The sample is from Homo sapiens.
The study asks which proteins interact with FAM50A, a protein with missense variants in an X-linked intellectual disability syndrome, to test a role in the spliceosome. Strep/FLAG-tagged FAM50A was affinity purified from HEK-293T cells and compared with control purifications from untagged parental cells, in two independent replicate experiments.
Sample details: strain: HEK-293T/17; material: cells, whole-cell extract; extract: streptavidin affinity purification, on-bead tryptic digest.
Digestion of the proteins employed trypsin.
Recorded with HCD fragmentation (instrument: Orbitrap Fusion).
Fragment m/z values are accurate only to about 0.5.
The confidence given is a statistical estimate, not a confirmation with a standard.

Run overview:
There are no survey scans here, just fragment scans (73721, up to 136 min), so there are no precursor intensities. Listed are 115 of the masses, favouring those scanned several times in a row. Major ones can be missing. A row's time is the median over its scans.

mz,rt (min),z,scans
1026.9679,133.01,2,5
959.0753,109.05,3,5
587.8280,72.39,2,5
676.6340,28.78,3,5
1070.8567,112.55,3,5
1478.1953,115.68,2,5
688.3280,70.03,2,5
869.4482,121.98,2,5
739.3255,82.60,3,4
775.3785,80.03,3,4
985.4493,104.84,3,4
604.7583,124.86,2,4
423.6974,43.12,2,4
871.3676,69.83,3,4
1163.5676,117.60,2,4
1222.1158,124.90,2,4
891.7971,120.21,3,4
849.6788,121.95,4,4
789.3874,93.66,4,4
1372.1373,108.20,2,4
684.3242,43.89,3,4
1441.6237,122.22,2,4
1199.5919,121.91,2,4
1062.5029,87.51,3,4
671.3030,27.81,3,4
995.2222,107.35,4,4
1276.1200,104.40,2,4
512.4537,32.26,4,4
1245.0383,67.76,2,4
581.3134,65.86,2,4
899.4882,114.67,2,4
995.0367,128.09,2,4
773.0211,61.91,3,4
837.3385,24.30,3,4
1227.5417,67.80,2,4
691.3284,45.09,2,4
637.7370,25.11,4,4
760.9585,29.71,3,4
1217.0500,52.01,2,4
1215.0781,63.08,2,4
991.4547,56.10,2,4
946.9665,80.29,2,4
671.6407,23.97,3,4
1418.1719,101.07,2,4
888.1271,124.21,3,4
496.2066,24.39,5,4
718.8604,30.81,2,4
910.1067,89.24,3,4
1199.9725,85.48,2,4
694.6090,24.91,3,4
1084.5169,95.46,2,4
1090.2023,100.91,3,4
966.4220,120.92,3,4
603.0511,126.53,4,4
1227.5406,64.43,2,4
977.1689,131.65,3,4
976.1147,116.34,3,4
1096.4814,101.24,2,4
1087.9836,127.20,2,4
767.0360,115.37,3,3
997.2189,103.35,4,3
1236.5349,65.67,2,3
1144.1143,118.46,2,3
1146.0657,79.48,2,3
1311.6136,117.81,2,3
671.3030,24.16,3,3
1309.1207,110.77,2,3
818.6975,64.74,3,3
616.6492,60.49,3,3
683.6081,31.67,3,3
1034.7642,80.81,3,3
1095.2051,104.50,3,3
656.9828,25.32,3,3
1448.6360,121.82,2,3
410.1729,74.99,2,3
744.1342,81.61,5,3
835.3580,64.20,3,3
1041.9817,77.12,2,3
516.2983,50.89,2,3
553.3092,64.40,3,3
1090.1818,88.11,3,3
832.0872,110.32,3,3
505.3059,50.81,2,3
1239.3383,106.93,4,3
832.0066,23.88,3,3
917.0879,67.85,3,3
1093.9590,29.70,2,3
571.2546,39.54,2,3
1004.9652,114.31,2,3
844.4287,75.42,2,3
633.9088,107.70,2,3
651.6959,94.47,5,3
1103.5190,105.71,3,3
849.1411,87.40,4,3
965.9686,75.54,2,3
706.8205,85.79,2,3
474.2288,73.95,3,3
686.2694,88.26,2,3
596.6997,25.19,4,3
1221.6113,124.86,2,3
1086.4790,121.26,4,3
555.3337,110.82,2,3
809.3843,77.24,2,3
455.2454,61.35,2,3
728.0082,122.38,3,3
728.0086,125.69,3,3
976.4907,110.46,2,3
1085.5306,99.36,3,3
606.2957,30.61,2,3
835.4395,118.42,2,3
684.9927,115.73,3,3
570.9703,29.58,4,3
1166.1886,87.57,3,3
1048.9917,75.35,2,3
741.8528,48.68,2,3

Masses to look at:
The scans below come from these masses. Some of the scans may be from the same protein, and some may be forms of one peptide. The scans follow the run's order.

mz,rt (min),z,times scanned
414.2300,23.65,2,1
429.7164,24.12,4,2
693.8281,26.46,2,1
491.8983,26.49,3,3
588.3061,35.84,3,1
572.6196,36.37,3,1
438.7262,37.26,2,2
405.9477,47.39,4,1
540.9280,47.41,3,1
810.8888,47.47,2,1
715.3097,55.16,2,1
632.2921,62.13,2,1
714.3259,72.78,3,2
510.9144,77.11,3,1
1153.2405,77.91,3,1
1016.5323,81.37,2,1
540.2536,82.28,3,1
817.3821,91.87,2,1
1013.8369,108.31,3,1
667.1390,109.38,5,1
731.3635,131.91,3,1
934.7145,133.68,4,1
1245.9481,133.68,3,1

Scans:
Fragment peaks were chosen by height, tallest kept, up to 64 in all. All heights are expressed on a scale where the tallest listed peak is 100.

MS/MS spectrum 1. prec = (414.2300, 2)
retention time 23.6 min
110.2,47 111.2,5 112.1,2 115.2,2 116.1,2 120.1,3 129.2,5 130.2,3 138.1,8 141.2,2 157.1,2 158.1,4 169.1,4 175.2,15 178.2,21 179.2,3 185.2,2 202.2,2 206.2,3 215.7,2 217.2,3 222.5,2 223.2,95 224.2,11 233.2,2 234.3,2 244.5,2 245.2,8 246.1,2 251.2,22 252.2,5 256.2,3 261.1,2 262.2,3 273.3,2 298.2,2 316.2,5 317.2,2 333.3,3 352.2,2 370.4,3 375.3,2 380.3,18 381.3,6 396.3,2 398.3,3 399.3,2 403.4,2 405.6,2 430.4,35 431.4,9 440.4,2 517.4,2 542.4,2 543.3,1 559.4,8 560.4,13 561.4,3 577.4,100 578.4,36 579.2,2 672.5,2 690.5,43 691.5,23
Match: HIFPASR - near certain, 99%
Source protein: Protein FAM50A (FAM50A, Q14320) (or a close relative)
Ion assignments:
110.2,47 [?] 111.2,5 [?] 112.1,2 [?] 115.2,2 [?] 116.1,2 [?] 120.1,3 [immonium F] 129.2,5 [?] 130.2,3 [?] 138.1,8 [?] 141.2,2 [?] 157.1,2 [?] 158.1,4 [?] 169.1,4 [?] 175.2,15 [y(1)] 178.2,21 [?] 179.2,3 [?] 185.2,2 [?] 202.2,2 [?] 206.2,3 [?] 215.7,2 [y(4)^2+] 217.2,3 [?] 222.5,2 [?] 223.2,95 [a(2)] 224.2,11 [?] 233.2,2 [b(2)-H2O] 234.3,2 [?] 244.5,2 [?] 245.2,8 [y(2)-NH3] 246.1,2 [?] 251.2,22 [b(2)] 252.2,5 [?] 256.2,3 [?] 261.1,2 [?] 262.2,3 [y(2)] 273.3,2 [?] 298.2,2 [?] 316.2,5 [y(3)-NH3] 317.2,2 [?] 333.3,3 [y(3)] 352.2,2 [?] 370.4,3 [a(3)] 375.3,2 [?] 380.3,18 [b(3)-H2O] 381.3,6 [?] 396.3,2 [?] 398.3,3 [b(3)] 399.3,2 [?] 403.4,2 [?] 405.6,2 [?] 430.4,35 [y(4)] 431.4,9 [y(4) M+1] 440.4,2 [?] 517.4,2 [?] 542.4,2 [?] 543.3,1 [?] 559.4,8 [y(5)-H2O] 560.4,13 [y(5)-NH3] 561.4,3 [y(5)-NH3 M+1] 577.4,100 [y(5)] 578.4,36 [y(5) M+1] 579.2,2 [?] 672.5,2 [y(6)-H2O] 690.5,43 [y(6)] 691.5,23 [y(6) M+1]

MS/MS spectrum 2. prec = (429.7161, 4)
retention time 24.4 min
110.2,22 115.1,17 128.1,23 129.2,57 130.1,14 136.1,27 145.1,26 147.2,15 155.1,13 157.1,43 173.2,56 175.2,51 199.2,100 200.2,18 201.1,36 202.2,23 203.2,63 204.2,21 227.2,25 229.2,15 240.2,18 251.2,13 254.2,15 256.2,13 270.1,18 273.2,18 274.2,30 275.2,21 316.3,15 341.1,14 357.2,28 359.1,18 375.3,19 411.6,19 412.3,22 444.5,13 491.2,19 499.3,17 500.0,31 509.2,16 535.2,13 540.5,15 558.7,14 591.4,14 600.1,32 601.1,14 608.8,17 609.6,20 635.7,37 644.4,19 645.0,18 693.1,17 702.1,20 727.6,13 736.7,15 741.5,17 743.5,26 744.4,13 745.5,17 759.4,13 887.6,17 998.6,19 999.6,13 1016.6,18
Match: no confident match

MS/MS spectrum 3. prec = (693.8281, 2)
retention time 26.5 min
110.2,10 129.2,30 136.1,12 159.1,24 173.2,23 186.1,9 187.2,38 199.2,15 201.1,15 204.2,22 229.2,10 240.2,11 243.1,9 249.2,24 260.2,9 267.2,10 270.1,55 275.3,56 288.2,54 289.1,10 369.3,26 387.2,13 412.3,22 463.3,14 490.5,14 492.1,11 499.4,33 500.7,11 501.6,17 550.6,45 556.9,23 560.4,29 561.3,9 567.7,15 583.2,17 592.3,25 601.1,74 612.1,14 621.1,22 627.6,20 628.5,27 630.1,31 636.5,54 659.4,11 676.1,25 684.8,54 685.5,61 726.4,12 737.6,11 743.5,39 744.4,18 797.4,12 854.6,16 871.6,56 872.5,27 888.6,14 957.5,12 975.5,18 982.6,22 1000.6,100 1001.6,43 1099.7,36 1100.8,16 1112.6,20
Match: DATVEKDESHAGK - near certain, 99%
Source protein: Protein FAM50A (FAM50A, Q14320)
Ion assignments:
110.2,10 [immonium H] 129.2,30 [y(1)-H2O] 136.1,12 [?] 159.1,24 [a(2)] 173.2,23 [?] 186.1,9 [?] 187.2,38 [b(2)] 199.2,15 [?] 201.1,15 [?] 204.2,22 [y(2)] 229.2,10 [?] 240.2,11 [?] 243.1,9 [?] 249.2,24 [?] 260.2,9 [a(3)] 267.2,10 [?] 270.1,55 [b(3)-H2O] 275.3,56 [y(3)] 288.2,54 [b(3)] 289.1,10 [?] 369.3,26 [b(4)-H2O] 387.2,13 [b(4)] 412.3,22 [y(4)] 463.3,14 [?] 490.5,14 [?] 492.1,11 [?] 499.4,33 [y(5)] 500.7,11 [?] 501.6,17 [?] 550.6,45 [y(10)^2+] 556.9,23 [b(10)^2+] 560.4,29 [?] 561.3,9 [?] 567.7,15 [?] 583.2,17 [?] 592.3,25 [?] 601.1,74 [y(11)^2+] 612.1,14 [?] 621.1,22 [?] 627.6,20 [?] 628.5,27 [y(6)] 630.1,31 [?] 636.5,54 [y(12)^2+] 659.4,11 [?] 676.1,25 [?] 684.8,54 [prec-H2O^2+] 685.5,61 [?] 726.4,12 [y(7)-NH3] 737.6,11 [?] 743.5,39 [y(7)] 744.4,18 [y(7) M+1] 797.4,12 [?] 854.6,16 [y(8)-NH3] 871.6,56 [y(8)] 872.5,27 [y(8) M+1] 888.6,14 [b(8)] 957.5,12 [b(9)-H2O] 975.5,18 [b(9)] 982.6,22 [y(9)-H2O] 1000.6,100 [y(9)] 1001.6,43 [y(9) M+1] 1099.7,36 [y(10)] 1100.8,16 [y(10) M+1] 1112.6,20 [b(10)]

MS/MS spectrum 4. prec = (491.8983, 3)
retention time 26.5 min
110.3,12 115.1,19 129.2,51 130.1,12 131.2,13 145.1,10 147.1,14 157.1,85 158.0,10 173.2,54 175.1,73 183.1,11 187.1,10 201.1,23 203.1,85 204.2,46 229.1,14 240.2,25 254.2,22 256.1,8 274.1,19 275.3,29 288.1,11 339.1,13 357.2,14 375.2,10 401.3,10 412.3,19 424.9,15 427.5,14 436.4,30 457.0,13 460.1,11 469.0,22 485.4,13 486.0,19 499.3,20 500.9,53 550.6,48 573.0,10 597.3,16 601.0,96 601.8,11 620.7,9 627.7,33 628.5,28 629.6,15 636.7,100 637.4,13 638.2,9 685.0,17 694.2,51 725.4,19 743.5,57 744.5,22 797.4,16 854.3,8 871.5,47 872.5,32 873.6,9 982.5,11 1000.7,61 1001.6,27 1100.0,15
Relative to scan 3, this peptide measures about 87.03 Da heavier. The peaks in common include that scan's y(4), y(5), y(7), y(8), y(9), y(10)^2+, y(11)^2+ and y(12)^2+. Shifted by that mass: scan 3's b(2) to 274.1 (b(3) here), b(3) to 375.2 (b(4) here).
Match: SDATVEKDESHAGK - near certain, 99%
Source protein: Protein FAM50A (FAM50A, Q14320)
Ion assignments:
110.3,12 [immonium H] 115.1,19 [?] 129.2,51 [y(1)-H2O] 130.1,12 [?] 131.2,13 [?] 145.1,10 [?] 147.1,14 [y(1)] 157.1,85 [?] 158.0,10 [?] 173.2,54 [?] 175.1,73 [a(2)] 183.1,11 [?] 187.1,10 [y(2)-NH3] 201.1,23 [?] 203.1,85 [b(2)] 204.2,46 [?] 229.1,14 [?] 240.2,25 [?] 254.2,22 [?] 256.1,8 [b(3)-H2O] 274.1,19 [b(3)] 275.3,29 [y(3)] 288.1,11 [?] 339.1,13 [?] 357.2,14 [b(4)-H2O or b(7)-H2O^2+] 375.2,10 [b(4)] 401.3,10 [?] 412.3,19 [y(4)] 424.9,15 [?] 427.5,14 [?] 436.4,30 [y(8)^2+] 457.0,13 [?] 460.1,11 [?] 469.0,22 [?] 485.4,13 [?] 486.0,19 [prec-H2O^3+] 499.3,20 [y(5)] 500.9,53 [y(9)^2+] 550.6,48 [y(10)^2+] 573.0,10 [?] 597.3,16 [?] 601.0,96 [y(11)^2+] 601.8,11 [?] 620.7,9 [?] 627.7,33 [?] 628.5,28 [?] 629.6,15 [?] 636.7,100 [y(12)^2+] 637.4,13 [?] 638.2,9 [?] 685.0,17 [?] 694.2,51 [y(13)^2+] 725.4,19 [?] 743.5,57 [y(7)] 744.5,22 [y(7) M+1] 797.4,16 [?] 854.3,8 [?] 871.5,47 [y(8)] 872.5,32 [y(8) M+1] 873.6,9 [?] 982.5,11 [?] 1000.7,61 [y(9)] 1001.6,27 [y(9) M+1] 1100.0,15 [?]

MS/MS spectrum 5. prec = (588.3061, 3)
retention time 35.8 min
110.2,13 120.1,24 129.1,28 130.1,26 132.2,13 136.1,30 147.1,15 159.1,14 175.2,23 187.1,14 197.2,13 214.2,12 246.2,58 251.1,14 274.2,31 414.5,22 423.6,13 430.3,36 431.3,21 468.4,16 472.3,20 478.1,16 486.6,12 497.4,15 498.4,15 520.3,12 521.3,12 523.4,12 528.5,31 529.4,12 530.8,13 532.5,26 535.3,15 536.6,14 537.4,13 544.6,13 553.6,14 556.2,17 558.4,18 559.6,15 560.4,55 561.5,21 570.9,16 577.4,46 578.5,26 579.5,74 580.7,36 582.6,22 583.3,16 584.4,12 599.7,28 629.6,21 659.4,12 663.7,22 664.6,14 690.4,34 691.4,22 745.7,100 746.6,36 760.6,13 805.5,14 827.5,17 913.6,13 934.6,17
Against scan 1, this peptide measures about 935.45 Da heavier. Shared peaks include that scan's y(1), y(4), y(5) and y(6).
Match: SWYEKNKHIFPASR - near certain, 99%
Source protein: Protein FAM50A (FAM50A, Q14320) (or a close relative)
Ion assignments:
110.2,13 [immonium H] 120.1,24 [immonium F] 129.1,28 [?] 130.1,26 [?] 132.2,13 [?] 136.1,30 [immonium Y] 147.1,15 [?] 159.1,14 [immonium W] 175.2,23 [y(1)] 187.1,14 [?] 197.2,13 [?] 214.2,12 [?] 246.2,58 [a(2)] 251.1,14 [?] 274.2,31 [b(2)] 414.5,22 [y(7)^2+] 423.6,13 [?] 430.3,36 [y(4)] 431.3,21 [?] 468.4,16 [?] 472.3,20 [?] 478.1,16 [?] 486.6,12 [?] 497.4,15 [?] 498.4,15 [?] 520.3,12 [?] 521.3,12 [?] 523.4,12 [?] 528.5,31 [b(8)-H2O^2+] 529.4,12 [?] 530.8,13 [?] 532.5,26 [?] 535.3,15 [y(9)^2+] 536.6,14 [?] 537.4,13 [?] 544.6,13 [?] 553.6,14 [?] 556.2,17 [?] 558.4,18 [?] 559.6,15 [?] 560.4,55 [?] 561.5,21 [?] 570.9,16 [?] 577.4,46 [y(5)] 578.5,26 [?] 579.5,74 [?] 580.7,36 [?] 582.6,22 [prec-H2O^3+] 583.3,16 [?] 584.4,12 [?] 599.7,28 [y(10)^2+] 629.6,21 [?] 659.4,12 [?] 663.7,22 [?] 664.6,14 [?] 690.4,34 [y(6)] 691.4,22 [?] 745.7,100 [y(12)^2+] 746.6,36 [?] 760.6,13 [?] 805.5,14 [?] 827.5,17 [y(7)] 913.6,13 [?] 934.6,17 [?]

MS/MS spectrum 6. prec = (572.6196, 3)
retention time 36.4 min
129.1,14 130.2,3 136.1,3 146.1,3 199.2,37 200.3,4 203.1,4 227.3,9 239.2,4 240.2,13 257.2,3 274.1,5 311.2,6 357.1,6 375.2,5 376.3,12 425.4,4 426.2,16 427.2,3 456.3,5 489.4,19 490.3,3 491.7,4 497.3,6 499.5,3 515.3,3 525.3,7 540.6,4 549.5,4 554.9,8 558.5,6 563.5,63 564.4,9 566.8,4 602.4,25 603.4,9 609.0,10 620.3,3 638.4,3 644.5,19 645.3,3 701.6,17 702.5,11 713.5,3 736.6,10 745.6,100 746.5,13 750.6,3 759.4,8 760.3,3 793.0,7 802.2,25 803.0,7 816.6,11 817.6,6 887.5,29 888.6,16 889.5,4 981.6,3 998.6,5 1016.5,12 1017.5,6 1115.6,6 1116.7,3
Match: no confident match

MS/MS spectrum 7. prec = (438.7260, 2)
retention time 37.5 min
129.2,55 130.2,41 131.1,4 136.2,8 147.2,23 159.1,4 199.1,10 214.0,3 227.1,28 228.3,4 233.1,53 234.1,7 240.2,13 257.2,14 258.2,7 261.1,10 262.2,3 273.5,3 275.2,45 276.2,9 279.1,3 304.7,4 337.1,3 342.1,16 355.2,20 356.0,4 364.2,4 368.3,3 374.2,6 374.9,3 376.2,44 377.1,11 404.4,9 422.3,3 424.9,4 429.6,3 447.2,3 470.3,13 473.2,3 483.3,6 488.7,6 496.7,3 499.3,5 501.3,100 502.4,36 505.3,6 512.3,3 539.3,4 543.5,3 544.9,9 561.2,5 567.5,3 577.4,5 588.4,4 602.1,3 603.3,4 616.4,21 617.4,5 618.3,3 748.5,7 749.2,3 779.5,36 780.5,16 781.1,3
Match: PYDPEKK - near certain, 99%
Source protein: Protein FAM50A (FAM50A, Q14320)
Ion assignments:
129.2,55 [y(1)-H2O] 130.2,41 [?] 131.1,4 [?] 136.2,8 [immonium Y] 147.2,23 [y(1)] 159.1,4 [?] 199.1,10 [?] 214.0,3 [?] 227.1,28 [?] 228.3,4 [?] 233.1,53 [a(2)] 234.1,7 [?] 240.2,13 [?] 257.2,14 [y(2)-H2O] 258.2,7 [?] 261.1,10 [b(2)] 262.2,3 [?] 273.5,3 [?] 275.2,45 [y(2)] 276.2,9 [?] 279.1,3 [?] 304.7,4 [?] 337.1,3 [?] 342.1,16 [?] 355.2,20 [?] 356.0,4 [?] 364.2,4 [?] 368.3,3 [?] 374.2,6 [?] 374.9,3 [?] 376.2,44 [b(3)] 377.1,11 [b(3) M+1] 404.4,9 [y(3)] 422.3,3 [?] 424.9,4 [?] 429.6,3 [?] 447.2,3 [?] 470.3,13 [?] 473.2,3 [b(4)] 483.3,6 [y(4)-H2O] 488.7,6 [?] 496.7,3 [?] 499.3,5 [?] 501.3,100 [y(4)] 502.4,36 [y(4) M+1] 505.3,6 [?] 512.3,3 [?] 539.3,4 [?] 543.5,3 [?] 544.9,9 [?] 561.2,5 [?] 567.5,3 [?] 577.4,5 [?] 588.4,4 [?] 602.1,3 [?] 603.3,4 [?] 616.4,21 [y(5)] 617.4,5 [y(5) M+1] 618.3,3 [?] 748.5,7 [?] 749.2,3 [?] 779.5,36 [y(6)] 780.5,16 [y(6) M+1] 781.1,3 [?]

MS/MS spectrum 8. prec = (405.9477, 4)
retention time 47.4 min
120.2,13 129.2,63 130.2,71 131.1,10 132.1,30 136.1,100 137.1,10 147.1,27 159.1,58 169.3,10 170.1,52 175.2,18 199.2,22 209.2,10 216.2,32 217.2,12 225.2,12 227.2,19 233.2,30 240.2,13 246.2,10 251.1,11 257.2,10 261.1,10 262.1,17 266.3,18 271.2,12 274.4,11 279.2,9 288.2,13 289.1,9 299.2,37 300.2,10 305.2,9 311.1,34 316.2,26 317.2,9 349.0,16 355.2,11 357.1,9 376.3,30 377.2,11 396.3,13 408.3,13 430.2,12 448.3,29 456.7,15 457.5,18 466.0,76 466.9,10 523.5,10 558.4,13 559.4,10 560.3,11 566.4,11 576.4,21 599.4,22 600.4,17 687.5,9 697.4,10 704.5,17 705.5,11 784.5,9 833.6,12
Match: WEPYDPEKKWDK - near certain, 99%
Source protein: Protein FAM50A (FAM50A, Q14320)
Ion assignments:
120.2,13 [?] 129.2,63 [y(1)-H2O] 130.2,71 [y(1)-NH3] 131.1,10 [?] 132.1,30 [?] 136.1,100 [immonium Y] 137.1,10 [?] 147.1,27 [y(1)] 159.1,58 [immonium W] 169.3,10 [?] 170.1,52 [?] 175.2,18 [?] 199.2,22 [?] 209.2,10 [?] 216.2,32 [?] 217.2,12 [?] 225.2,12 [?] 227.2,19 [?] 233.2,30 [?] 240.2,13 [?] 246.2,10 [?] 251.1,11 [?] 257.2,10 [?] 261.1,10 [?] 262.1,17 [y(2)] 266.3,18 [?] 271.2,12 [?] 274.4,11 [?] 279.2,9 [?] 288.2,13 [a(2)] 289.1,9 [?] 299.2,37 [?] 300.2,10 [?] 305.2,9 [?] 311.1,34 [y(7)^3+] 316.2,26 [b(2)] 317.2,9 [?] 349.0,16 [?] 355.2,11 [?] 357.1,9 [?] 376.3,30 [?] 377.2,11 [?] 396.3,13 [?] 408.3,13 [?] 430.2,12 [?] 448.3,29 [y(3)] 456.7,15 [?] 457.5,18 [?] 466.0,76 [y(7)^2+] 466.9,10 [?] 523.5,10 [y(8)^2+ or b(8)^2+] 558.4,13 [b(4)-H2O or y(4)-H2O] 559.4,10 [?] 560.3,11 [?] 566.4,11 [?] 576.4,21 [y(4)] 599.4,22 [?] 600.4,17 [?] 687.5,9 [y(5)-NH3] 697.4,10 [?] 704.5,17 [y(5)] 705.5,11 [?] 784.5,9 [?] 833.6,12 [y(6)]

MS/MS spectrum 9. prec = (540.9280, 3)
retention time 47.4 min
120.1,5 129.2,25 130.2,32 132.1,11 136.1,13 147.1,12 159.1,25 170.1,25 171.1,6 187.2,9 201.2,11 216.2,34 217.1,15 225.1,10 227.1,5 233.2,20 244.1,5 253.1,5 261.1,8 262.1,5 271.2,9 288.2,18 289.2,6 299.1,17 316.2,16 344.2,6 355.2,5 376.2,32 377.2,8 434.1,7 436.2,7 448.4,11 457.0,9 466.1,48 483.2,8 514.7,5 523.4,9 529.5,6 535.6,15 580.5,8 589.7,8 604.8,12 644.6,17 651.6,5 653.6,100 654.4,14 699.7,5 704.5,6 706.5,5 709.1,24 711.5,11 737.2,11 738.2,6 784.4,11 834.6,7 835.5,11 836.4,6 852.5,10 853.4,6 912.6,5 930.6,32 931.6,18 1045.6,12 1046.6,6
Same neutral mass as scan 8, in a different charge state and at about the same time. Shared peaks include that scan's b(2), y(1), y(3), y(5) and y(7)^2+.
Match: WEPYDPEKKWDK - near certain, 99%
Source protein: Protein FAM50A (FAM50A, Q14320)
Ion assignments:
120.1,5 [?] 129.2,25 [y(1)-H2O] 130.2,32 [y(1)-NH3] 132.1,11 [?] 136.1,13 [immonium Y] 147.1,12 [y(1)] 159.1,25 [?] 170.1,25 [?] 171.1,6 [?] 187.2,9 [?] 201.2,11 [?] 216.2,34 [?] 217.1,15 [?] 225.1,10 [?] 227.1,5 [?] 233.2,20 [?] 244.1,5 [y(2)-H2O] 253.1,5 [?] 261.1,8 [?] 262.1,5 [?] 271.2,9 [?] 288.2,18 [a(2)] 289.2,6 [?] 299.1,17 [?] 316.2,16 [b(2)] 344.2,6 [?] 355.2,5 [?] 376.2,32 [?] 377.2,8 [?] 434.1,7 [?] 436.2,7 [?] 448.4,11 [y(3)] 457.0,9 [y(7)-H2O^2+] 466.1,48 [y(7)^2+] 483.2,8 [?] 514.7,5 [?] 523.4,9 [y(8)^2+ or b(8)^2+] 529.5,6 [?] 535.6,15 [?] 580.5,8 [?] 589.7,8 [?] 604.8,12 [y(9)^2+] 644.6,17 [y(10)-H2O^2+] 651.6,5 [?] 653.6,100 [y(10)^2+] 654.4,14 [?] 699.7,5 [?] 704.5,6 [y(5)] 706.5,5 [?] 709.1,24 [y(11)-H2O^2+] 711.5,11 [?] 737.2,11 [?] 738.2,6 [?] 784.4,11 [?] 834.6,7 [?] 835.5,11 [?] 836.4,6 [?] 852.5,10 [?] 853.4,6 [?] 912.6,5 [y(7)-H2O] 930.6,32 [y(7)] 931.6,18 [y(7) M+1] 1045.6,12 [y(8) or b(8)] 1046.6,6 [?]

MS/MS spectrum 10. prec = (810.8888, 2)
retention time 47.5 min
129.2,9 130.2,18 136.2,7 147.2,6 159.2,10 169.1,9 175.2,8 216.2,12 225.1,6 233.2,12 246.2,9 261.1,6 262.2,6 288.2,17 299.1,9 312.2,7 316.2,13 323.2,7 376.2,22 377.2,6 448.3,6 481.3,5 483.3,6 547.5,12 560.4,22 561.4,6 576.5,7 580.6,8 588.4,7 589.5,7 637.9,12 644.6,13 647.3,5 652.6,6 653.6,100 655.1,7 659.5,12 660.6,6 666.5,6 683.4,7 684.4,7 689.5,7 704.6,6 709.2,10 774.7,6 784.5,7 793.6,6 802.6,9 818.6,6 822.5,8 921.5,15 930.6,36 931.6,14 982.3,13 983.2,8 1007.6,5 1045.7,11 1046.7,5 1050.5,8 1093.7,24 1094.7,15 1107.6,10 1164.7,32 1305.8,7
The same neutral mass as scan 9, at another charge and at about the same time. Recurring here: scan 9's b(2), y(1), y(3), y(5), y(7) and y(10)^2+.
Match: WEPYDPEKKWDK - near certain, 99%
Source protein: Protein FAM50A (FAM50A, Q14320)
Ion assignments:
129.2,9 [y(1)-H2O] 130.2,18 [y(1)-NH3] 136.2,7 [immonium Y] 147.2,6 [y(1)] 159.2,10 [?] 169.1,9 [?] 175.2,8 [?] 216.2,12 [?] 225.1,6 [?] 233.2,12 [?] 246.2,9 [?] 261.1,6 [?] 262.2,6 [?] 288.2,17 [a(2)] 299.1,9 [?] 312.2,7 [?] 316.2,13 [b(2)] 323.2,7 [?] 376.2,22 [?] 377.2,6 [?] 448.3,6 [y(3)] 481.3,5 [?] 483.3,6 [?] 547.5,12 [?] 560.4,22 [?] 561.4,6 [?] 576.5,7 [?] 580.6,8 [?] 588.4,7 [?] 589.5,7 [?] 637.9,12 [?] 644.6,13 [y(10)-H2O^2+] 647.3,5 [?] 652.6,6 [?] 653.6,100 [y(10)^2+] 655.1,7 [?] 659.5,12 [?] 660.6,6 [?] 666.5,6 [?] 683.4,7 [?] 684.4,7 [?] 689.5,7 [?] 704.6,6 [y(5)] 709.2,10 [y(11)-H2O^2+] 774.7,6 [?] 784.5,7 [?] 793.6,6 [?] 802.6,9 [?] 818.6,6 [?] 822.5,8 [?] 921.5,15 [?] 930.6,36 [y(7)] 931.6,14 [y(7) M+1] 982.3,13 [?] 983.2,8 [?] 1007.6,5 [?] 1045.7,11 [y(8) or b(8)] 1046.7,5 [?] 1050.5,8 [?] 1093.7,24 [?] 1094.7,15 [?] 1107.6,10 [?] 1164.7,32 [?] 1305.8,7 [y(10)]

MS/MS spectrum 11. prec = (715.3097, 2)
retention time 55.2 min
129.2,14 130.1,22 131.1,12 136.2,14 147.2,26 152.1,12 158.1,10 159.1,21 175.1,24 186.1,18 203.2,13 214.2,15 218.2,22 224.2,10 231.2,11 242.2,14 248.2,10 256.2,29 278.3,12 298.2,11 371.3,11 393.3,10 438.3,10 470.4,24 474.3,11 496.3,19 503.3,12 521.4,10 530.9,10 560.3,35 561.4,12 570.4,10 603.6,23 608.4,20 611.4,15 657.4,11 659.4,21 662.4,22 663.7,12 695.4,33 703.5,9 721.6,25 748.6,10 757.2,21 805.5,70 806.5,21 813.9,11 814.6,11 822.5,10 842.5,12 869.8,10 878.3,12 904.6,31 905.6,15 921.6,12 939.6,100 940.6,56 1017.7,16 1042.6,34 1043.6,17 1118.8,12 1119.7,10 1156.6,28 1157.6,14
Match: SSVNCPFSSQDMK - very likely, 90%
Source protein: ATP-dependent RNA helicase A (DHX9, Q08211)
Ion assignments:
129.2,14 [y(1)-H2O] 130.1,22 [y(1)-NH3] 131.1,12 [?] 136.2,14 [?] 147.2,26 [a(2) or y(1)] 152.1,12 [?] 158.1,10 [?] 159.1,21 [?] 175.1,24 [b(2)] 186.1,18 [?] 203.2,13 [?] 214.2,15 [?] 218.2,22 [?] 224.2,10 [?] 231.2,11 [?] 242.2,14 [?] 248.2,10 [?] 256.2,29 [b(3)-H2O] 278.3,12 [y(2)] 298.2,11 [?] 371.3,11 [b(4)-NH3] 393.3,10 [y(3)] 438.3,10 [?] 470.4,24 [y(8)^2+] 474.3,11 [b(5)-NH3] 496.3,19 [?] 503.3,12 [y(4)-H2O] 521.4,10 [y(4)] 530.9,10 [?] 560.3,35 [a(6)] 561.4,12 [?] 570.4,10 [?] 603.6,23 [?] 608.4,20 [y(5)] 611.4,15 [?] 657.4,11 [?] 659.4,21 [?] 662.4,22 [?] 663.7,12 [?] 695.4,33 [y(6)] 703.5,9 [?] 721.6,25 [?] 748.6,10 [?] 757.2,21 [?] 805.5,70 [b(8)-NH3] 806.5,21 [b(8)-NH3 M+1] 813.9,11 [?] 814.6,11 [?] 822.5,10 [b(8)] 842.5,12 [y(7)] 869.8,10 [?] 878.3,12 [?] 904.6,31 [?] 905.6,15 [?] 921.6,12 [?] 939.6,100 [y(8)] 940.6,56 [y(8) M+1] 1017.7,16 [?] 1042.6,34 [y(9)] 1043.6,17 [y(9) M+1] 1118.8,12 [?] 1119.7,10 [?] 1156.6,28 [y(10)] 1157.6,14 [y(10) M+1]

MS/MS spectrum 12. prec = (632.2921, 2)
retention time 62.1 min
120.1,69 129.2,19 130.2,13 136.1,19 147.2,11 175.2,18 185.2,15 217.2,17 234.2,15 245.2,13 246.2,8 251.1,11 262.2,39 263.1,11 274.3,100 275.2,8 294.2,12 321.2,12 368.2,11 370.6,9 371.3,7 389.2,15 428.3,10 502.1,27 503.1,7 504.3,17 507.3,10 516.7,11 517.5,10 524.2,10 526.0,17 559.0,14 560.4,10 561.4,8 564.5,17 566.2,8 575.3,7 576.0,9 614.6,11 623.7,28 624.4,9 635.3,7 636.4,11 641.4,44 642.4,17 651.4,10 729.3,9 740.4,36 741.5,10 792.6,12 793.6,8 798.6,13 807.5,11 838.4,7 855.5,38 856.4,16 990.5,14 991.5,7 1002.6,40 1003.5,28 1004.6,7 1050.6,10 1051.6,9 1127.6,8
Match: FNFDVHDDVR - near certain, 99%
Source protein: Protein FAM50A (FAM50A, Q14320)
Ion assignments:
120.1,69 [?] 129.2,19 [?] 130.2,13 [?] 136.1,19 [?] 147.2,11 [?] 175.2,18 [y(1)] 185.2,15 [?] 217.2,17 [?] 234.2,15 [a(2)] 245.2,13 [b(2)-NH3] 246.2,8 [?] 251.1,11 [?] 262.2,39 [b(2)] 263.1,11 [?] 274.3,100 [y(2)] 275.2,8 [?] 294.2,12 [?] 321.2,12 [y(5)^2+] 368.2,11 [?] 370.6,9 [?] 371.3,7 [y(3)-H2O] 389.2,15 [y(3)] 428.3,10 [y(7)^2+] 502.1,27 [y(8)^2+] 503.1,7 [?] 504.3,17 [y(4)] 507.3,10 [b(4)-NH3] 516.7,11 [?] 517.5,10 [?] 524.2,10 [b(4)] 526.0,17 [?] 559.0,14 [y(9)^2+] 560.4,10 [?] 561.4,8 [?] 564.5,17 [?] 566.2,8 [?] 575.3,7 [?] 576.0,9 [?] 614.6,11 [?] 623.7,28 [?] 624.4,9 [?] 635.3,7 [?] 636.4,11 [?] 641.4,44 [y(5)] 642.4,17 [y(5) M+1] 651.4,10 [?] 729.3,9 [?] 740.4,36 [y(6)] 741.5,10 [y(6) M+1] 792.6,12 [?] 793.6,8 [?] 798.6,13 [?] 807.5,11 [?] 838.4,7 [y(7)-NH3] 855.5,38 [y(7)] 856.4,16 [y(7) M+1] 990.5,14 [b(8)] 991.5,7 [b(8) M+1] 1002.6,40 [y(8)] 1003.5,28 [y(8) M+1] 1004.6,7 [?] 1050.6,10 [?] 1051.6,9 [?] 1127.6,8 [?]

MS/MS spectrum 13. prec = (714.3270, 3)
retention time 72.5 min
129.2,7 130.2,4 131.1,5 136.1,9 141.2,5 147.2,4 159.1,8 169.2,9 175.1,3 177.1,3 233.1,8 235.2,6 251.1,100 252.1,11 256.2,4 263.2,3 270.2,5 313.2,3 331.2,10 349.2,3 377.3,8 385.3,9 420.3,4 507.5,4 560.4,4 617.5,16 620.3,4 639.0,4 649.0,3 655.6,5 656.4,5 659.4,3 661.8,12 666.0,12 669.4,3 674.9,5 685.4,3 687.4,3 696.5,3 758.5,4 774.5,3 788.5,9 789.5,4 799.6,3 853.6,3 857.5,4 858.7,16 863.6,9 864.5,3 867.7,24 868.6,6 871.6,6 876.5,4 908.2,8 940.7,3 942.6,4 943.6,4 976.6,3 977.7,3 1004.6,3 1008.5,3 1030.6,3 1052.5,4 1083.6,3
Match: (ac)-M(ox)APGSVTSDISPSSTSTAGSSR - long shot, 25%
Source protein: Histone H1.8 (H1-8, Q8IZA3), if the peptide is right
Ion assignments:
129.2,7 [?] 130.2,4 [?] 131.1,5 [?] 136.1,9 [?] 141.2,5 [?] 147.2,4 [?] 159.1,8 [?] 169.2,9 [?] 175.1,3 [?] 177.1,3 [?] 233.1,8 [a(2)] 235.2,6 [?] 251.1,100 [?] 252.1,11 [?] 256.2,4 [?] 263.2,3 [?] 270.2,5 [?] 313.2,3 [?] 331.2,10 [y(3)-H2O] 349.2,3 [y(3)] 377.3,8 [?] 385.3,9 [?] 420.3,4 [?] 507.5,4 [?] 560.4,4 [?] 617.5,16 [?] 620.3,4 [?] 639.0,4 [?] 649.0,3 [?] 655.6,5 [?] 656.4,5 [?] 659.4,3 [?] 661.8,12 [?] 666.0,12 [?] 669.4,3 [?] 674.9,5 [?] 685.4,3 [?] 687.4,3 [?] 696.5,3 [?] 758.5,4 [?] 774.5,3 [?] 788.5,9 [?] 789.5,4 [?] 799.6,3 [?] 853.6,3 [y(9)] 857.5,4 [?] 858.7,16 [?] 863.6,9 [?] 864.5,3 [?] 867.7,24 [?] 868.6,6 [?] 871.6,6 [?] 876.5,4 [?] 908.2,8 [?] 940.7,3 [?] 942.6,4 [?] 943.6,4 [?] 976.6,3 [y(21)^2+] 977.7,3 [?] 1004.6,3 [?] 1008.5,3 [?] 1030.6,3 [?] 1052.5,4 [?] 1083.6,3 [?]

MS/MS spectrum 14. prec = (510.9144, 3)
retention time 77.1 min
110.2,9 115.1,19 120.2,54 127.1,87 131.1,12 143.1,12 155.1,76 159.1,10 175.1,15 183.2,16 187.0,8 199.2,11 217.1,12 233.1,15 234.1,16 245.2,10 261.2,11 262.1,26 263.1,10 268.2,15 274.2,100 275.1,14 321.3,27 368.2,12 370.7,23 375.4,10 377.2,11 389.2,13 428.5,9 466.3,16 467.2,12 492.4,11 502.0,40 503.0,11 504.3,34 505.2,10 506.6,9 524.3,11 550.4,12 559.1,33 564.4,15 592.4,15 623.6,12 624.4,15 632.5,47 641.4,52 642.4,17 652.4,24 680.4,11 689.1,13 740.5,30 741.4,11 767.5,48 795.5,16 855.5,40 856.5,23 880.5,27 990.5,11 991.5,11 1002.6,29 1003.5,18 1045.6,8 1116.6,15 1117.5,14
Against scan 12, this peptide measures about 267.15 Da heavier. Shared peaks include that scan's y(5), y(5)^2+, y(6), y(7), y(7)^2+, y(8), y(8)^2+ and y(9)^2+.
Match: GPLFNFDVHDDVR - near certain, 99%
Source protein: Protein FAM50A (FAM50A, Q14320)
Ion assignments:
110.2,9 [immonium H] 115.1,19 [?] 120.2,54 [immonium F] 127.1,87 [a(2)] 131.1,12 [?] 143.1,12 [?] 155.1,76 [b(2)] 159.1,10 [?] 175.1,15 [y(1)] 183.2,16 [?] 187.0,8 [?] 199.2,11 [?] 217.1,12 [?] 233.1,15 [?] 234.1,16 [?] 245.2,10 [?] 261.2,11 [?] 262.1,26 [?] 263.1,10 [?] 268.2,15 [b(3)] 274.2,100 [y(2)] 275.1,14 [?] 321.3,27 [y(5)^2+] 368.2,12 [?] 370.7,23 [y(6)^2+] 375.4,10 [?] 377.2,11 [?] 389.2,13 [y(3)] 428.5,9 [y(7)^2+] 466.3,16 [?] 467.2,12 [?] 492.4,11 [?] 502.0,40 [y(8)^2+] 503.0,11 [?] 504.3,34 [y(4)] 505.2,10 [y(4) M+1] 506.6,9 [?] 524.3,11 [?] 550.4,12 [?] 559.1,33 [y(9)^2+] 564.4,15 [?] 592.4,15 [?] 623.6,12 [?] 624.4,15 [?] 632.5,47 [y(10)^2+] 641.4,52 [y(5)] 642.4,17 [y(5) M+1] 652.4,24 [?] 680.4,11 [?] 689.1,13 [y(11)^2+] 740.5,30 [y(6)] 741.4,11 [y(6) M+1] 767.5,48 [?] 795.5,16 [?] 855.5,40 [y(7)] 856.5,23 [y(7) M+1] 880.5,27 [?] 990.5,11 [?] 991.5,11 [?] 1002.6,29 [y(8)] 1003.5,18 [y(8) M+1] 1045.6,8 [?] 1116.6,15 [y(9)] 1117.5,14 [?]

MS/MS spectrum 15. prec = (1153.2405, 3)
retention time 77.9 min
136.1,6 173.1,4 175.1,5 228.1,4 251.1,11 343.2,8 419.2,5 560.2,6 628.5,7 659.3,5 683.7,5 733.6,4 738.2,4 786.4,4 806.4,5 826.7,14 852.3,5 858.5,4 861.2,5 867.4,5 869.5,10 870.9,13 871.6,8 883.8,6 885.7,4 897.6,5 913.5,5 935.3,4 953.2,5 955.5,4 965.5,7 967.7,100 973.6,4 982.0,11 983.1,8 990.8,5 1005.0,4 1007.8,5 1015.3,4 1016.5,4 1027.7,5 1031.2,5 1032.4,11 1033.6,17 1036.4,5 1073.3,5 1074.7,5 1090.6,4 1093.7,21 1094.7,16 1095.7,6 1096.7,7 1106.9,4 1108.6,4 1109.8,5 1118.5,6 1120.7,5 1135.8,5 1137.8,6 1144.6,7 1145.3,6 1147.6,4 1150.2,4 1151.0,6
Match: no peptide assigned

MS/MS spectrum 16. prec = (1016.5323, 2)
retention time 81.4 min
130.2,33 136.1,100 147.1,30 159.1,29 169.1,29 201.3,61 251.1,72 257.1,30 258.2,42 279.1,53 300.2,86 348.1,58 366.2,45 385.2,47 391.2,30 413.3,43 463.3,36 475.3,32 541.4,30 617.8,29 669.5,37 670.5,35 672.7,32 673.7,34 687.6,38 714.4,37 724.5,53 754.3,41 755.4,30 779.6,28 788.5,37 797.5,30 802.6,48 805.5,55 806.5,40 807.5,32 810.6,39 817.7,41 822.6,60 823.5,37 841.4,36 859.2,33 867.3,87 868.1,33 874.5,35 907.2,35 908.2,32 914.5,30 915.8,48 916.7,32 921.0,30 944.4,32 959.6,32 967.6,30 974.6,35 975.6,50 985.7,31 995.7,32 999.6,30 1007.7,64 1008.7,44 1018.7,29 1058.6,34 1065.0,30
Match: AEVIMN(deam)YHVGETVLSLQK - likely, 80%
Source protein: Splicing factor 3B subunit 3 (SF3B3, Q15393), if the peptide is right
Ion assignments:
130.2,33 [?] 136.1,100 [immonium Y] 147.1,30 [y(1)] 159.1,29 [?] 169.1,29 [?] 201.3,61 [b(2)] 251.1,72 [?] 257.1,30 [?] 258.2,42 [?] 279.1,53 [?] 300.2,86 [b(3)] 348.1,58 [?] 366.2,45 [?] 385.2,47 [?] 391.2,30 [?] 413.3,43 [b(4)] 463.3,36 [?] 475.3,32 [?] 541.4,30 [?] 617.8,29 [?] 669.5,37 [?] 670.5,35 [?] 672.7,32 [?] 673.7,34 [?] 687.6,38 [y(6)] 714.4,37 [?] 724.5,53 [?] 754.3,41 [?] 755.4,30 [?] 779.6,28 [b(14)^2+] 788.5,37 [?] 797.5,30 [?] 802.6,48 [?] 805.5,55 [b(7)-NH3] 806.5,40 [?] 807.5,32 [?] 810.6,39 [y(14)^2+] 817.7,41 [?] 822.6,60 [b(7)] 823.5,37 [b(7) M+1] 841.4,36 [?] 859.2,33 [?] 867.3,87 [y(15)^2+] 868.1,33 [?] 874.5,35 [?] 907.2,35 [?] 908.2,32 [?] 914.5,30 [?] 915.8,48 [?] 916.7,32 [?] 921.0,30 [?] 944.4,32 [?] 959.6,32 [b(8)] 967.6,30 [?] 974.6,35 [y(9)] 975.6,50 [?] 985.7,31 [?] 995.7,32 [?] 999.6,30 [?] 1007.7,64 [prec-H2O^2+] 1008.7,44 [?] 1018.7,29 [?] 1058.6,34 [b(9)] 1065.0,30 [?]

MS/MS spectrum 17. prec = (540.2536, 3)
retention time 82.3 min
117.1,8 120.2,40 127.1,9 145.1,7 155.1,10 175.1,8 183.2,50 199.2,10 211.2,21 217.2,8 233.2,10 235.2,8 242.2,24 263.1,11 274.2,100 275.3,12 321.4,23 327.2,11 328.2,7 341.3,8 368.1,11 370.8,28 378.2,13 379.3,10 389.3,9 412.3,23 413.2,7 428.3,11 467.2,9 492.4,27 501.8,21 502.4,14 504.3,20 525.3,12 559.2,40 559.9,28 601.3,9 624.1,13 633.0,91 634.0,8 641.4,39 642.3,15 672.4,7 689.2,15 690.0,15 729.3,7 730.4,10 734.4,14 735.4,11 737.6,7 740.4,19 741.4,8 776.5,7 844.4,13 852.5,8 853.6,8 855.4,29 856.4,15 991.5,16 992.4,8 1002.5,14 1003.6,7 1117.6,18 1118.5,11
Compared with scan 14, the neutral mass is about 88.02 Da heavier. Recurring here: scan 14's y(6), y(6)^2+, y(7), y(7)^2+, y(8), y(8)^2+, y(9)^2+ and y(10)^2+.
Match: SGPLFN(deam)FDVHDDVR - very likely, 90%
Source protein: Protein FAM50A (FAM50A, Q14320)
Ion assignments:
117.1,8 [a(2)] 120.2,40 [immonium F] 127.1,9 [b(2)-H2O] 145.1,7 [b(2)] 155.1,10 [?] 175.1,8 [y(1)] 183.2,50 [?] 199.2,10 [?] 211.2,21 [?] 217.2,8 [?] 233.2,10 [?] 235.2,8 [?] 242.2,24 [b(3)] 263.1,11 [?] 274.2,100 [y(2)] 275.3,12 [?] 321.4,23 [y(5)^2+] 327.2,11 [?] 328.2,7 [?] 341.3,8 [?] 368.1,11 [?] 370.8,28 [y(6)^2+] 378.2,13 [?] 379.3,10 [?] 389.3,9 [y(3)] 412.3,23 [?] 413.2,7 [?] 428.3,11 [y(7)^2+] 467.2,9 [?] 492.4,27 [?] 501.8,21 [y(8)^2+] 502.4,14 [?] 504.3,20 [y(4)] 525.3,12 [?] 559.2,40 [y(9)^2+] 559.9,28 [?] 601.3,9 [?] 624.1,13 [?] 633.0,91 [y(10)^2+] 634.0,8 [?] 641.4,39 [y(5)] 642.3,15 [y(5) M+1] 672.4,7 [?] 689.2,15 [?] 690.0,15 [?] 729.3,7 [?] 730.4,10 [?] 734.4,14 [?] 735.4,11 [?] 737.6,7 [?] 740.4,19 [y(6)] 741.4,8 [y(6) M+1] 776.5,7 [?] 844.4,13 [?] 852.5,8 [?] 853.6,8 [?] 855.4,29 [y(7)] 856.4,15 [y(7) M+1] 991.5,16 [?] 992.4,8 [?] 1002.5,14 [y(8)] 1003.6,7 [y(8) M+1] 1117.6,18 [y(9)] 1118.5,11 [y(9) M+1]

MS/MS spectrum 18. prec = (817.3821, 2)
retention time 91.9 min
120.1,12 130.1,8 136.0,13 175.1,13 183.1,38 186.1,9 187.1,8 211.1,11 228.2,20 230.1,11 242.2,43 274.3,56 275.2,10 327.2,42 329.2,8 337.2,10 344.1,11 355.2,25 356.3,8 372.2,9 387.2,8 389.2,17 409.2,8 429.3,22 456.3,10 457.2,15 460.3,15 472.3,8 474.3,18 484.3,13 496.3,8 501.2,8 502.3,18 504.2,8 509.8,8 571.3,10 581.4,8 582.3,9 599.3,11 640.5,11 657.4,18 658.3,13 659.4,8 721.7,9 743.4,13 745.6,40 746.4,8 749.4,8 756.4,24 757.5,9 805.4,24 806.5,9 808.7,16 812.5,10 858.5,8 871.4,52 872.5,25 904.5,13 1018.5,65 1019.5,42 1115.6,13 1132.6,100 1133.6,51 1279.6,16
Compared with scan 17, this peptide measures about 15.01 Da heavier. Recurring here: that scan's b(3), y(1), y(2), y(3) and y(4). Moved by the same mass, divided by the ion's charge: that scan's y(9) to 1132.6, y(10)^2+ to 640.5.
Match: SGPLFNFDVH(ox)DDVR - very likely, 90%
Source protein: Protein FAM50A (FAM50A, Q14320)
Ion assignments:
120.1,12 [immonium F] 130.1,8 [?] 136.0,13 [?] 175.1,13 [y(1)] 183.1,38 [?] 186.1,9 [?] 187.1,8 [?] 211.1,11 [?] 228.2,20 [?] 230.1,11 [?] 242.2,43 [b(3)] 274.3,56 [y(2)] 275.2,10 [?] 327.2,42 [a(4)] 329.2,8 [?] 337.2,10 [b(4)-H2O] 344.1,11 [?] 355.2,25 [b(4)] 356.3,8 [b(4) M+1] 372.2,9 [?] 387.2,8 [?] 389.2,17 [y(3)] 409.2,8 [?] 429.3,22 [?] 456.3,10 [?] 457.2,15 [?] 460.3,15 [?] 472.3,8 [?] 474.3,18 [a(5)] 484.3,13 [b(5)-H2O] 496.3,8 [?] 501.2,8 [?] 502.3,18 [b(5)] 504.2,8 [y(4)] 509.8,8 [y(8)^2+] 571.3,10 [?] 581.4,8 [?] 582.3,9 [?] 599.3,11 [b(6)-NH3] 640.5,11 [y(10)^2+] 657.4,18 [y(5)] 658.3,13 [?] 659.4,8 [?] 721.7,9 [?] 743.4,13 [?] 745.6,40 [y(12)^2+] 746.4,8 [?] 749.4,8 [?] 756.4,24 [y(6)] 757.5,9 [y(6) M+1] 805.4,24 [?] 806.5,9 [?] 808.7,16 [prec-H2O^2+] 812.5,10 [?] 858.5,8 [?] 871.4,52 [y(7)] 872.5,25 [y(7) M+1] 904.5,13 [?] 1018.5,65 [y(8)] 1019.5,42 [y(8) M+1] 1115.6,13 [y(9)-NH3] 1132.6,100 [y(9)] 1133.6,51 [y(9) M+1] 1279.6,16 [y(10)]

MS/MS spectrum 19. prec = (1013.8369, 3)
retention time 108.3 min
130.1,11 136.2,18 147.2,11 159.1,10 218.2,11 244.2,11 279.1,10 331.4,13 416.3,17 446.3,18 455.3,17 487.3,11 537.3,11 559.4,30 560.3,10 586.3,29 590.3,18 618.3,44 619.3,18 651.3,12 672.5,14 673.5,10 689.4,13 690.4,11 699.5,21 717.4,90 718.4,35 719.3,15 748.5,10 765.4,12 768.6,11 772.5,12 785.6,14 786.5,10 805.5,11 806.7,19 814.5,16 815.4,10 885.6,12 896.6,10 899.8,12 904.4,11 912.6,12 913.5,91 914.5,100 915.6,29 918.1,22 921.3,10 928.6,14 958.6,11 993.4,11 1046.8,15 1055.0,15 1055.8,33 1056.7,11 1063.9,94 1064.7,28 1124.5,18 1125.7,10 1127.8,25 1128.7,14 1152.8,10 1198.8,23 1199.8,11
Match: MADHYVPVPGGPNNN(deam)NYANVELILDIAK - long shot, 25% or MADHYVPVPGGPNN(deam)NNYANVELILDIAK - long shot, 20% or MADHYVPVPGGPNNNN(deam)YANVELILDIAK - long shot, 20% or MADHYVPVPGGPN(deam)NNNYANVELILDIAK - long shot, 15%
The site of the modification is ambiguous.
Source protein: Acetyl-CoA carboxylase 1 (ACACA, Q13085)
Ion assignments, assuming the first:
130.1,11 [y(1)-NH3] 136.2,18 [immonium Y] 147.2,11 [y(1)] 159.1,10 [?] 218.2,11 [y(2)] 244.2,11 [?] 279.1,10 [?] 331.4,13 [y(3)] 416.3,17 [?] 446.3,18 [y(4)] 455.3,17 [b(4)] 487.3,11 [?] 537.3,11 [?] 559.4,30 [y(5)] 560.3,10 [y(5) M+1] 586.3,29 [?] 590.3,18 [a(5)] 618.3,44 [b(5)] 619.3,18 [b(5) M+1] 651.3,12 [?] 672.5,14 [y(6)] 673.5,10 [?] 689.4,13 [a(6)] 690.4,11 [?] 699.5,21 [b(6)-H2O] 717.4,90 [b(6)] 718.4,35 [b(6) M+1] 719.3,15 [?] 748.5,10 [?] 765.4,12 [?] 768.6,11 [?] 772.5,12 [?] 785.6,14 [y(7)] 786.5,10 [?] 805.5,11 [?] 806.7,19 [?] 814.5,16 [b(7)] 815.4,10 [b(7) M+1] 885.6,12 [?] 896.6,10 [y(8)-H2O] 899.8,12 [?] 904.4,11 [?] 912.6,12 [b(17)-H2O^2+] 913.5,91 [b(8)] 914.5,100 [y(8)] 915.6,29 [y(8) M+1] 918.1,22 [?] 921.3,10 [?] 928.6,14 [?] 958.6,11 [y(17)^2+] 993.4,11 [?] 1046.8,15 [?] 1055.0,15 [?] 1055.8,33 [?] 1056.7,11 [?] 1063.9,94 [b(20)^2+ or y(20)^2+] 1064.7,28 [?] 1124.5,18 [b(11)] 1125.7,10 [b(11) M+1] 1127.8,25 [y(10)] 1128.7,14 [y(10) M+1] 1152.8,10 [?] 1198.8,23 [y(11)] 1199.8,11 [y(11) M+1]

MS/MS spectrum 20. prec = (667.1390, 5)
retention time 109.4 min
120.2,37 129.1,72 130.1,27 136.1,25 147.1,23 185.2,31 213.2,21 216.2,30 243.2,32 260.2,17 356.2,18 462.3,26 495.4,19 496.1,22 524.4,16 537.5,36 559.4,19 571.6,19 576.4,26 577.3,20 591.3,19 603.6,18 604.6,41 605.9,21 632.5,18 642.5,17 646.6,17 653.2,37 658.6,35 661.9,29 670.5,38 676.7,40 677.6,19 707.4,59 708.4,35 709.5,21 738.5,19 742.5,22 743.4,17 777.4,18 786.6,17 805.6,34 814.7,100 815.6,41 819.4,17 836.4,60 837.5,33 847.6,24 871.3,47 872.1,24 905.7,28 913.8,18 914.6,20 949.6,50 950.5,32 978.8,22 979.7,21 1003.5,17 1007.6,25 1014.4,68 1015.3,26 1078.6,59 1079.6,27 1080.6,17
Match: IVKPN(deam)GEKPDEFESGISQALLELEMNSDLK - toss-up, 55% or IVKPNGEKPDEFESGISQALLELEMNSDLK picked at isotope +1 - long shot, 10% or IVKPNGEKPDEFESGISQ(deam)ALLELEMNSDLK - long shot, 10% or IVKPNGEKPDEFESGISQALLELEMN(deam)SDLK - long shot, 5%
Source protein: Small ribosomal subunit protein eS7 (RPS7, P62081)
Ion assignments, assuming the first:
120.2,37 [immonium F] 129.1,72 [y(1)-H2O] 130.1,27 [?] 136.1,25 [?] 147.1,23 [y(1)] 185.2,31 [a(2)] 213.2,21 [b(2)] 216.2,30 [?] 243.2,32 [?] 260.2,17 [y(2)] 356.2,18 [?] 462.3,26 [y(4)] 495.4,19 [?] 496.1,22 [?] 524.4,16 [?] 537.5,36 [?] 559.4,19 [y(5)-NH3] 571.6,19 [?] 576.4,26 [y(5)] 577.3,20 [?] 591.3,19 [?] 603.6,18 [?] 604.6,41 [?] 605.9,21 [?] 632.5,18 [?] 642.5,17 [?] 646.6,17 [?] 653.2,37 [y(11)^2+ or b(18)^3+] 658.6,35 [?] 661.9,29 [?] 670.5,38 [?] 676.7,40 [?] 677.6,19 [?] 707.4,59 [y(6)] 708.4,35 [y(6) M+1] 709.5,21 [?] 738.5,19 [?] 742.5,22 [?] 743.4,17 [?] 777.4,18 [?] 786.6,17 [b(14)^2+] 805.6,34 [?] 814.7,100 [?] 815.6,41 [?] 819.4,17 [y(7)-NH3] 836.4,60 [y(7)] 837.5,33 [y(7) M+1] 847.6,24 [?] 871.3,47 [?] 872.1,24 [?] 905.7,28 [?] 913.8,18 [?] 914.6,20 [?] 949.6,50 [y(8)] 950.5,32 [y(8) M+1] 978.8,22 [?] 979.7,21 [?] 1003.5,17 [?] 1007.6,25 [?] 1014.4,68 [b(19)^2+] 1015.3,26 [?] 1078.6,59 [y(9)] 1079.6,27 [?] 1080.6,17 [?]

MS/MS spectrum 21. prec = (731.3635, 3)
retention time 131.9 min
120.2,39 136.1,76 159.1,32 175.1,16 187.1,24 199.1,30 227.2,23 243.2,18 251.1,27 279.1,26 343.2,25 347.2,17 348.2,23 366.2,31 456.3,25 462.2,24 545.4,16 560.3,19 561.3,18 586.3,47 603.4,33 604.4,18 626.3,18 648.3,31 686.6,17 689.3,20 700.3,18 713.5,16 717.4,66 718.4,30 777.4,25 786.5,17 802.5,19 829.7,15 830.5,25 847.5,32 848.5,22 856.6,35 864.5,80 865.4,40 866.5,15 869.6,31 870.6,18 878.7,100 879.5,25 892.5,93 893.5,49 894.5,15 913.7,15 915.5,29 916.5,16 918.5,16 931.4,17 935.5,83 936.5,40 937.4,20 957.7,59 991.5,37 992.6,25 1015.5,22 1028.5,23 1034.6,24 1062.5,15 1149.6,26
Match: LLLEAMDELEVAFNNTNVR picked at isotope +1 - toss-up, 50% or LLLEAMDELEVAFN(deam)NTNVR - long shot, 10% or DASSIAVGEVISAVDESVDATR picked at isotope +1 - long shot, 5%
Source protein: Acetyl-CoA carboxylase 1 (ACACA, Q13085), if the peptide is right
Ion assignments, assuming the first:
120.2,39 [immonium F] 136.1,76 [?] 159.1,32 [?] 175.1,16 [y(1)] 187.1,24 [?] 199.1,30 [a(2)] 227.2,23 [b(2)] 243.2,18 [?] 251.1,27 [?] 279.1,26 [?] 343.2,25 [?] 347.2,17 [?] 348.2,23 [?] 366.2,31 [?] 456.3,25 [?] 462.2,24 [?] 545.4,16 [?] 560.3,19 [?] 561.3,18 [?] 586.3,47 [y(5)-NH3] 603.4,33 [y(5)] 604.4,18 [?] 626.3,18 [?] 648.3,31 [?] 686.6,17 [?] 689.3,20 [?] 700.3,18 [y(6)-NH3] 713.5,16 [?] 717.4,66 [y(6)] 718.4,30 [y(6) M+1] 777.4,25 [?] 786.5,17 [b(7)] 802.5,19 [?] 829.7,15 [?] 830.5,25 [?] 847.5,32 [?] 848.5,22 [?] 856.6,35 [?] 864.5,80 [y(7)] 865.4,40 [y(7) M+1] 866.5,15 [?] 869.6,31 [?] 870.6,18 [?] 878.7,100 [?] 879.5,25 [?] 892.5,93 [?] 893.5,49 [?] 894.5,15 [?] 913.7,15 [?] 915.5,29 [b(8)] 916.5,16 [b(8) M+1] 918.5,16 [y(8)-NH3] 931.4,17 [?] 935.5,83 [y(8)] 936.5,40 [y(8) M+1] 937.4,20 [?] 957.7,59 [?] 991.5,37 [?] 992.6,25 [?] 1015.5,22 [?] 1028.5,23 [b(9)] 1034.6,24 [y(9)] 1062.5,15 [?] 1149.6,26 [?]

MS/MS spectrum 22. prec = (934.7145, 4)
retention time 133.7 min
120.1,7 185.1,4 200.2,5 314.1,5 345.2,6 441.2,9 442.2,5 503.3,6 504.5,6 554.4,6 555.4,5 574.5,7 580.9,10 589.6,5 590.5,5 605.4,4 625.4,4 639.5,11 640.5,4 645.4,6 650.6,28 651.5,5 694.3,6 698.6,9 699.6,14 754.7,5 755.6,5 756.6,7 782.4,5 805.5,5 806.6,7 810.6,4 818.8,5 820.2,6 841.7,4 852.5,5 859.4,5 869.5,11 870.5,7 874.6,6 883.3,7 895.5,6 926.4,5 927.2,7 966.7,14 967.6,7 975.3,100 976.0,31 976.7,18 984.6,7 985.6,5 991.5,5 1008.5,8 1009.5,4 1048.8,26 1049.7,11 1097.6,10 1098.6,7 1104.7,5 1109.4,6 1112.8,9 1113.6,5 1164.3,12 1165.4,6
Match: EMAQYASNITSVLCQFPSQQIANILDSHAATLNR picked at isotope +1 - very likely, 85%
Source protein: Acetyl-CoA carboxylase 1 (ACACA, Q13085)
Ion assignments:
120.1,7 [immonium F] 185.1,4 [?] 200.2,5 [?] 314.1,5 [?] 345.2,6 [?] 441.2,9 [?] 442.2,5 [?] 503.3,6 [y(4)] 504.5,6 [?] 554.4,6 [?] 555.4,5 [?] 574.5,7 [y(5)] 580.9,10 [?] 589.6,5 [?] 590.5,5 [?] 605.4,4 [b(5)-H2O] 625.4,4 [?] 639.5,11 [?] 640.5,4 [?] 645.4,6 [y(6)] 650.6,28 [y(18)^3+] 651.5,5 [?] 694.3,6 [b(6)] 698.6,9 [y(13)^2+] 699.6,14 [y(19)^3+] 754.7,5 [?] 755.6,5 [?] 756.6,7 [?] 782.4,5 [y(7)] 805.5,5 [?] 806.6,7 [?] 810.6,4 [?] 818.8,5 [?] 820.2,6 [?] 841.7,4 [?] 852.5,5 [y(8)-NH3] 859.4,5 [?] 869.5,11 [y(8)] 870.5,7 [y(8) M+1] 874.6,6 [?] 883.3,7 [?] 895.5,6 [b(8)] 926.4,5 [?] 927.2,7 [?] 966.7,14 [?] 967.6,7 [?] 975.3,100 [y(18)^2+] 976.0,31 [?] 976.7,18 [?] 984.6,7 [y(9)] 985.6,5 [y(9) M+1] 991.5,5 [b(9)-NH3] 1008.5,8 [b(9)] 1009.5,4 [b(9) M+1] 1048.8,26 [y(19)^2+] 1049.7,11 [?] 1097.6,10 [y(10)] 1098.6,7 [y(10) M+1] 1104.7,5 [?] 1109.4,6 [b(10)] 1112.8,9 [y(20)^2+] 1113.6,5 [?] 1164.3,12 [y(21)^2+] 1165.4,6 [?]

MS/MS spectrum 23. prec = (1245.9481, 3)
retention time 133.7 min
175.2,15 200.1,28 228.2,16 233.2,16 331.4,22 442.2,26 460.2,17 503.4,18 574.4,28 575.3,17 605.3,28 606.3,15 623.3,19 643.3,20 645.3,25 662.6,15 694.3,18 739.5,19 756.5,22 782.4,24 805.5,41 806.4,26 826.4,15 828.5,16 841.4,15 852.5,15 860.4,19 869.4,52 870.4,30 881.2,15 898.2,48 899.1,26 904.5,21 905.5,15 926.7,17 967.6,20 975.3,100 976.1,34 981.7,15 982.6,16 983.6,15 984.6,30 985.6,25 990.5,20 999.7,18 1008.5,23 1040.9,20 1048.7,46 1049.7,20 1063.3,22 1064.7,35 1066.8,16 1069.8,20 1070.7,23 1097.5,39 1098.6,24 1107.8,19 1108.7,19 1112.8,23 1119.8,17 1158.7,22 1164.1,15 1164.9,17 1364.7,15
Match: EMAQYASNITSVLCQFPSQQIANILDSHAATLNR picked at isotope +1 - very likely, 85%
Source protein: Acetyl-CoA carboxylase 1 (ACACA, Q13085)
Ion assignments:
175.2,15 [y(1)] 200.1,28 [?] 228.2,16 [?] 233.2,16 [a(2)] 331.4,22 [?] 442.2,26 [b(4)-H2O] 460.2,17 [b(4)] 503.4,18 [y(4)] 574.4,28 [y(5)] 575.3,17 [?] 605.3,28 [b(5)-H2O] 606.3,15 [?] 623.3,19 [b(5)] 643.3,20 [?] 645.3,25 [y(6)] 662.6,15 [?] 694.3,18 [b(6)] 739.5,19 [?] 756.5,22 [?] 782.4,24 [y(7)] 805.5,41 [?] 806.4,26 [?] 826.4,15 [?] 828.5,16 [?] 841.4,15 [?] 852.5,15 [?] 860.4,19 [?] 869.4,52 [y(8)] 870.4,30 [y(8) M+1] 881.2,15 [?] 898.2,48 [?] 899.1,26 [?] 904.5,21 [?] 905.5,15 [?] 926.7,17 [y(17)^2+] 967.6,20 [?] 975.3,100 [y(18)^2+] 976.1,34 [?] 981.7,15 [?] 982.6,16 [?] 983.6,15 [?] 984.6,30 [y(9)] 985.6,25 [?] 990.5,20 [b(9)-H2O] 999.7,18 [?] 1008.5,23 [b(9)] 1040.9,20 [?] 1048.7,46 [y(19)^2+] 1049.7,20 [?] 1063.3,22 [?] 1064.7,35 [?] 1066.8,16 [?] 1069.8,20 [?] 1070.7,23 [?] 1097.5,39 [y(10)] 1098.6,24 [y(10) M+1] 1107.8,19 [?] 1108.7,19 [?] 1112.8,23 [y(20)^2+] 1119.8,17 [?] 1158.7,22 [?] 1164.1,15 [y(21)^2+] 1164.9,17 [?] 1364.7,15 [?]

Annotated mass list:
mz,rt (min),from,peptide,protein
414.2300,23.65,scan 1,HIFPASR,FAM50A (or a close relative)
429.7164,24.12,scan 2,not assigned,-
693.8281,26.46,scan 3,DATVEKDESHAGK,FAM50A
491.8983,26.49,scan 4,SDATVEKDESHAGK,FAM50A
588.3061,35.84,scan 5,SWYEKNKHIFPASR,FAM50A (or a close relative)
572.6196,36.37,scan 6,not assigned,-
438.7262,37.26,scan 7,PYDPEKK,FAM50A
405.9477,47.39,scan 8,WEPYDPEKKWDK,FAM50A
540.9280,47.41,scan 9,WEPYDPEKKWDK,FAM50A
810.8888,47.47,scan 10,WEPYDPEKKWDK,FAM50A
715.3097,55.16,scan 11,SSVNCPFSSQDMK,DHX9
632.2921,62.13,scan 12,FNFDVHDDVR,FAM50A
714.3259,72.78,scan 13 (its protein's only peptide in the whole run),(ac)-M(ox)APGSVTSDISPSSTSTAGSSR (only a guess),"H1-8, if the peptide is right (rests on one peptide)"
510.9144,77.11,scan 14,GPLFNFDVHDDVR,FAM50A
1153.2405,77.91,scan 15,not assigned,-
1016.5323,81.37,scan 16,AEVIMN(deam)YHVGETVLSLQK (uncertain),"SF3B3, if the peptide is right"
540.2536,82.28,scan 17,SGPLFN(deam)FDVHDDVR,FAM50A
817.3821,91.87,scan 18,SGPLFNFDVH(ox)DDVR,FAM50A
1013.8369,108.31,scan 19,MADHYVPVPGGPNNN(deam)NYANVELILDIAK (site uncertain),ACACA
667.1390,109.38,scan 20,IVKPN(deam)GEKPDEFESGISQALLELEMNSDLK (modification uncertain),RPS7
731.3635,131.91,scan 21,LLLEAMDELEVAFNNTNVR picked at isotope +1 (uncertain),"ACACA, if the peptide is right"
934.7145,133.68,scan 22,EMAQYASNITSVLCQFPSQQIANILDSHAATLNR picked at isotope +1,ACACA
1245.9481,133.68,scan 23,EMAQYASNITSVLCQFPSQQIANILDSHAATLNR picked at isotope +1,ACACA

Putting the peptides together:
- Scans 1, 3, 4, 5, 7, 8, 9, 10, 12, 14, 17 and 18: 9 peptides of Protein FAM50A (FAM50A, Q14320). These scans cover residues 276-289, 292-305 and 310-335 of its 339 residues. 2 of the peptides could also come from a close relative.
- Scans 19, 22 and 23: 2 peptides of Acetyl-CoA carboxylase 1 (ACACA, Q13085). These scans cover residues 171-198 and 921-954 of its 2346 residues. Scan 21 may belong here too.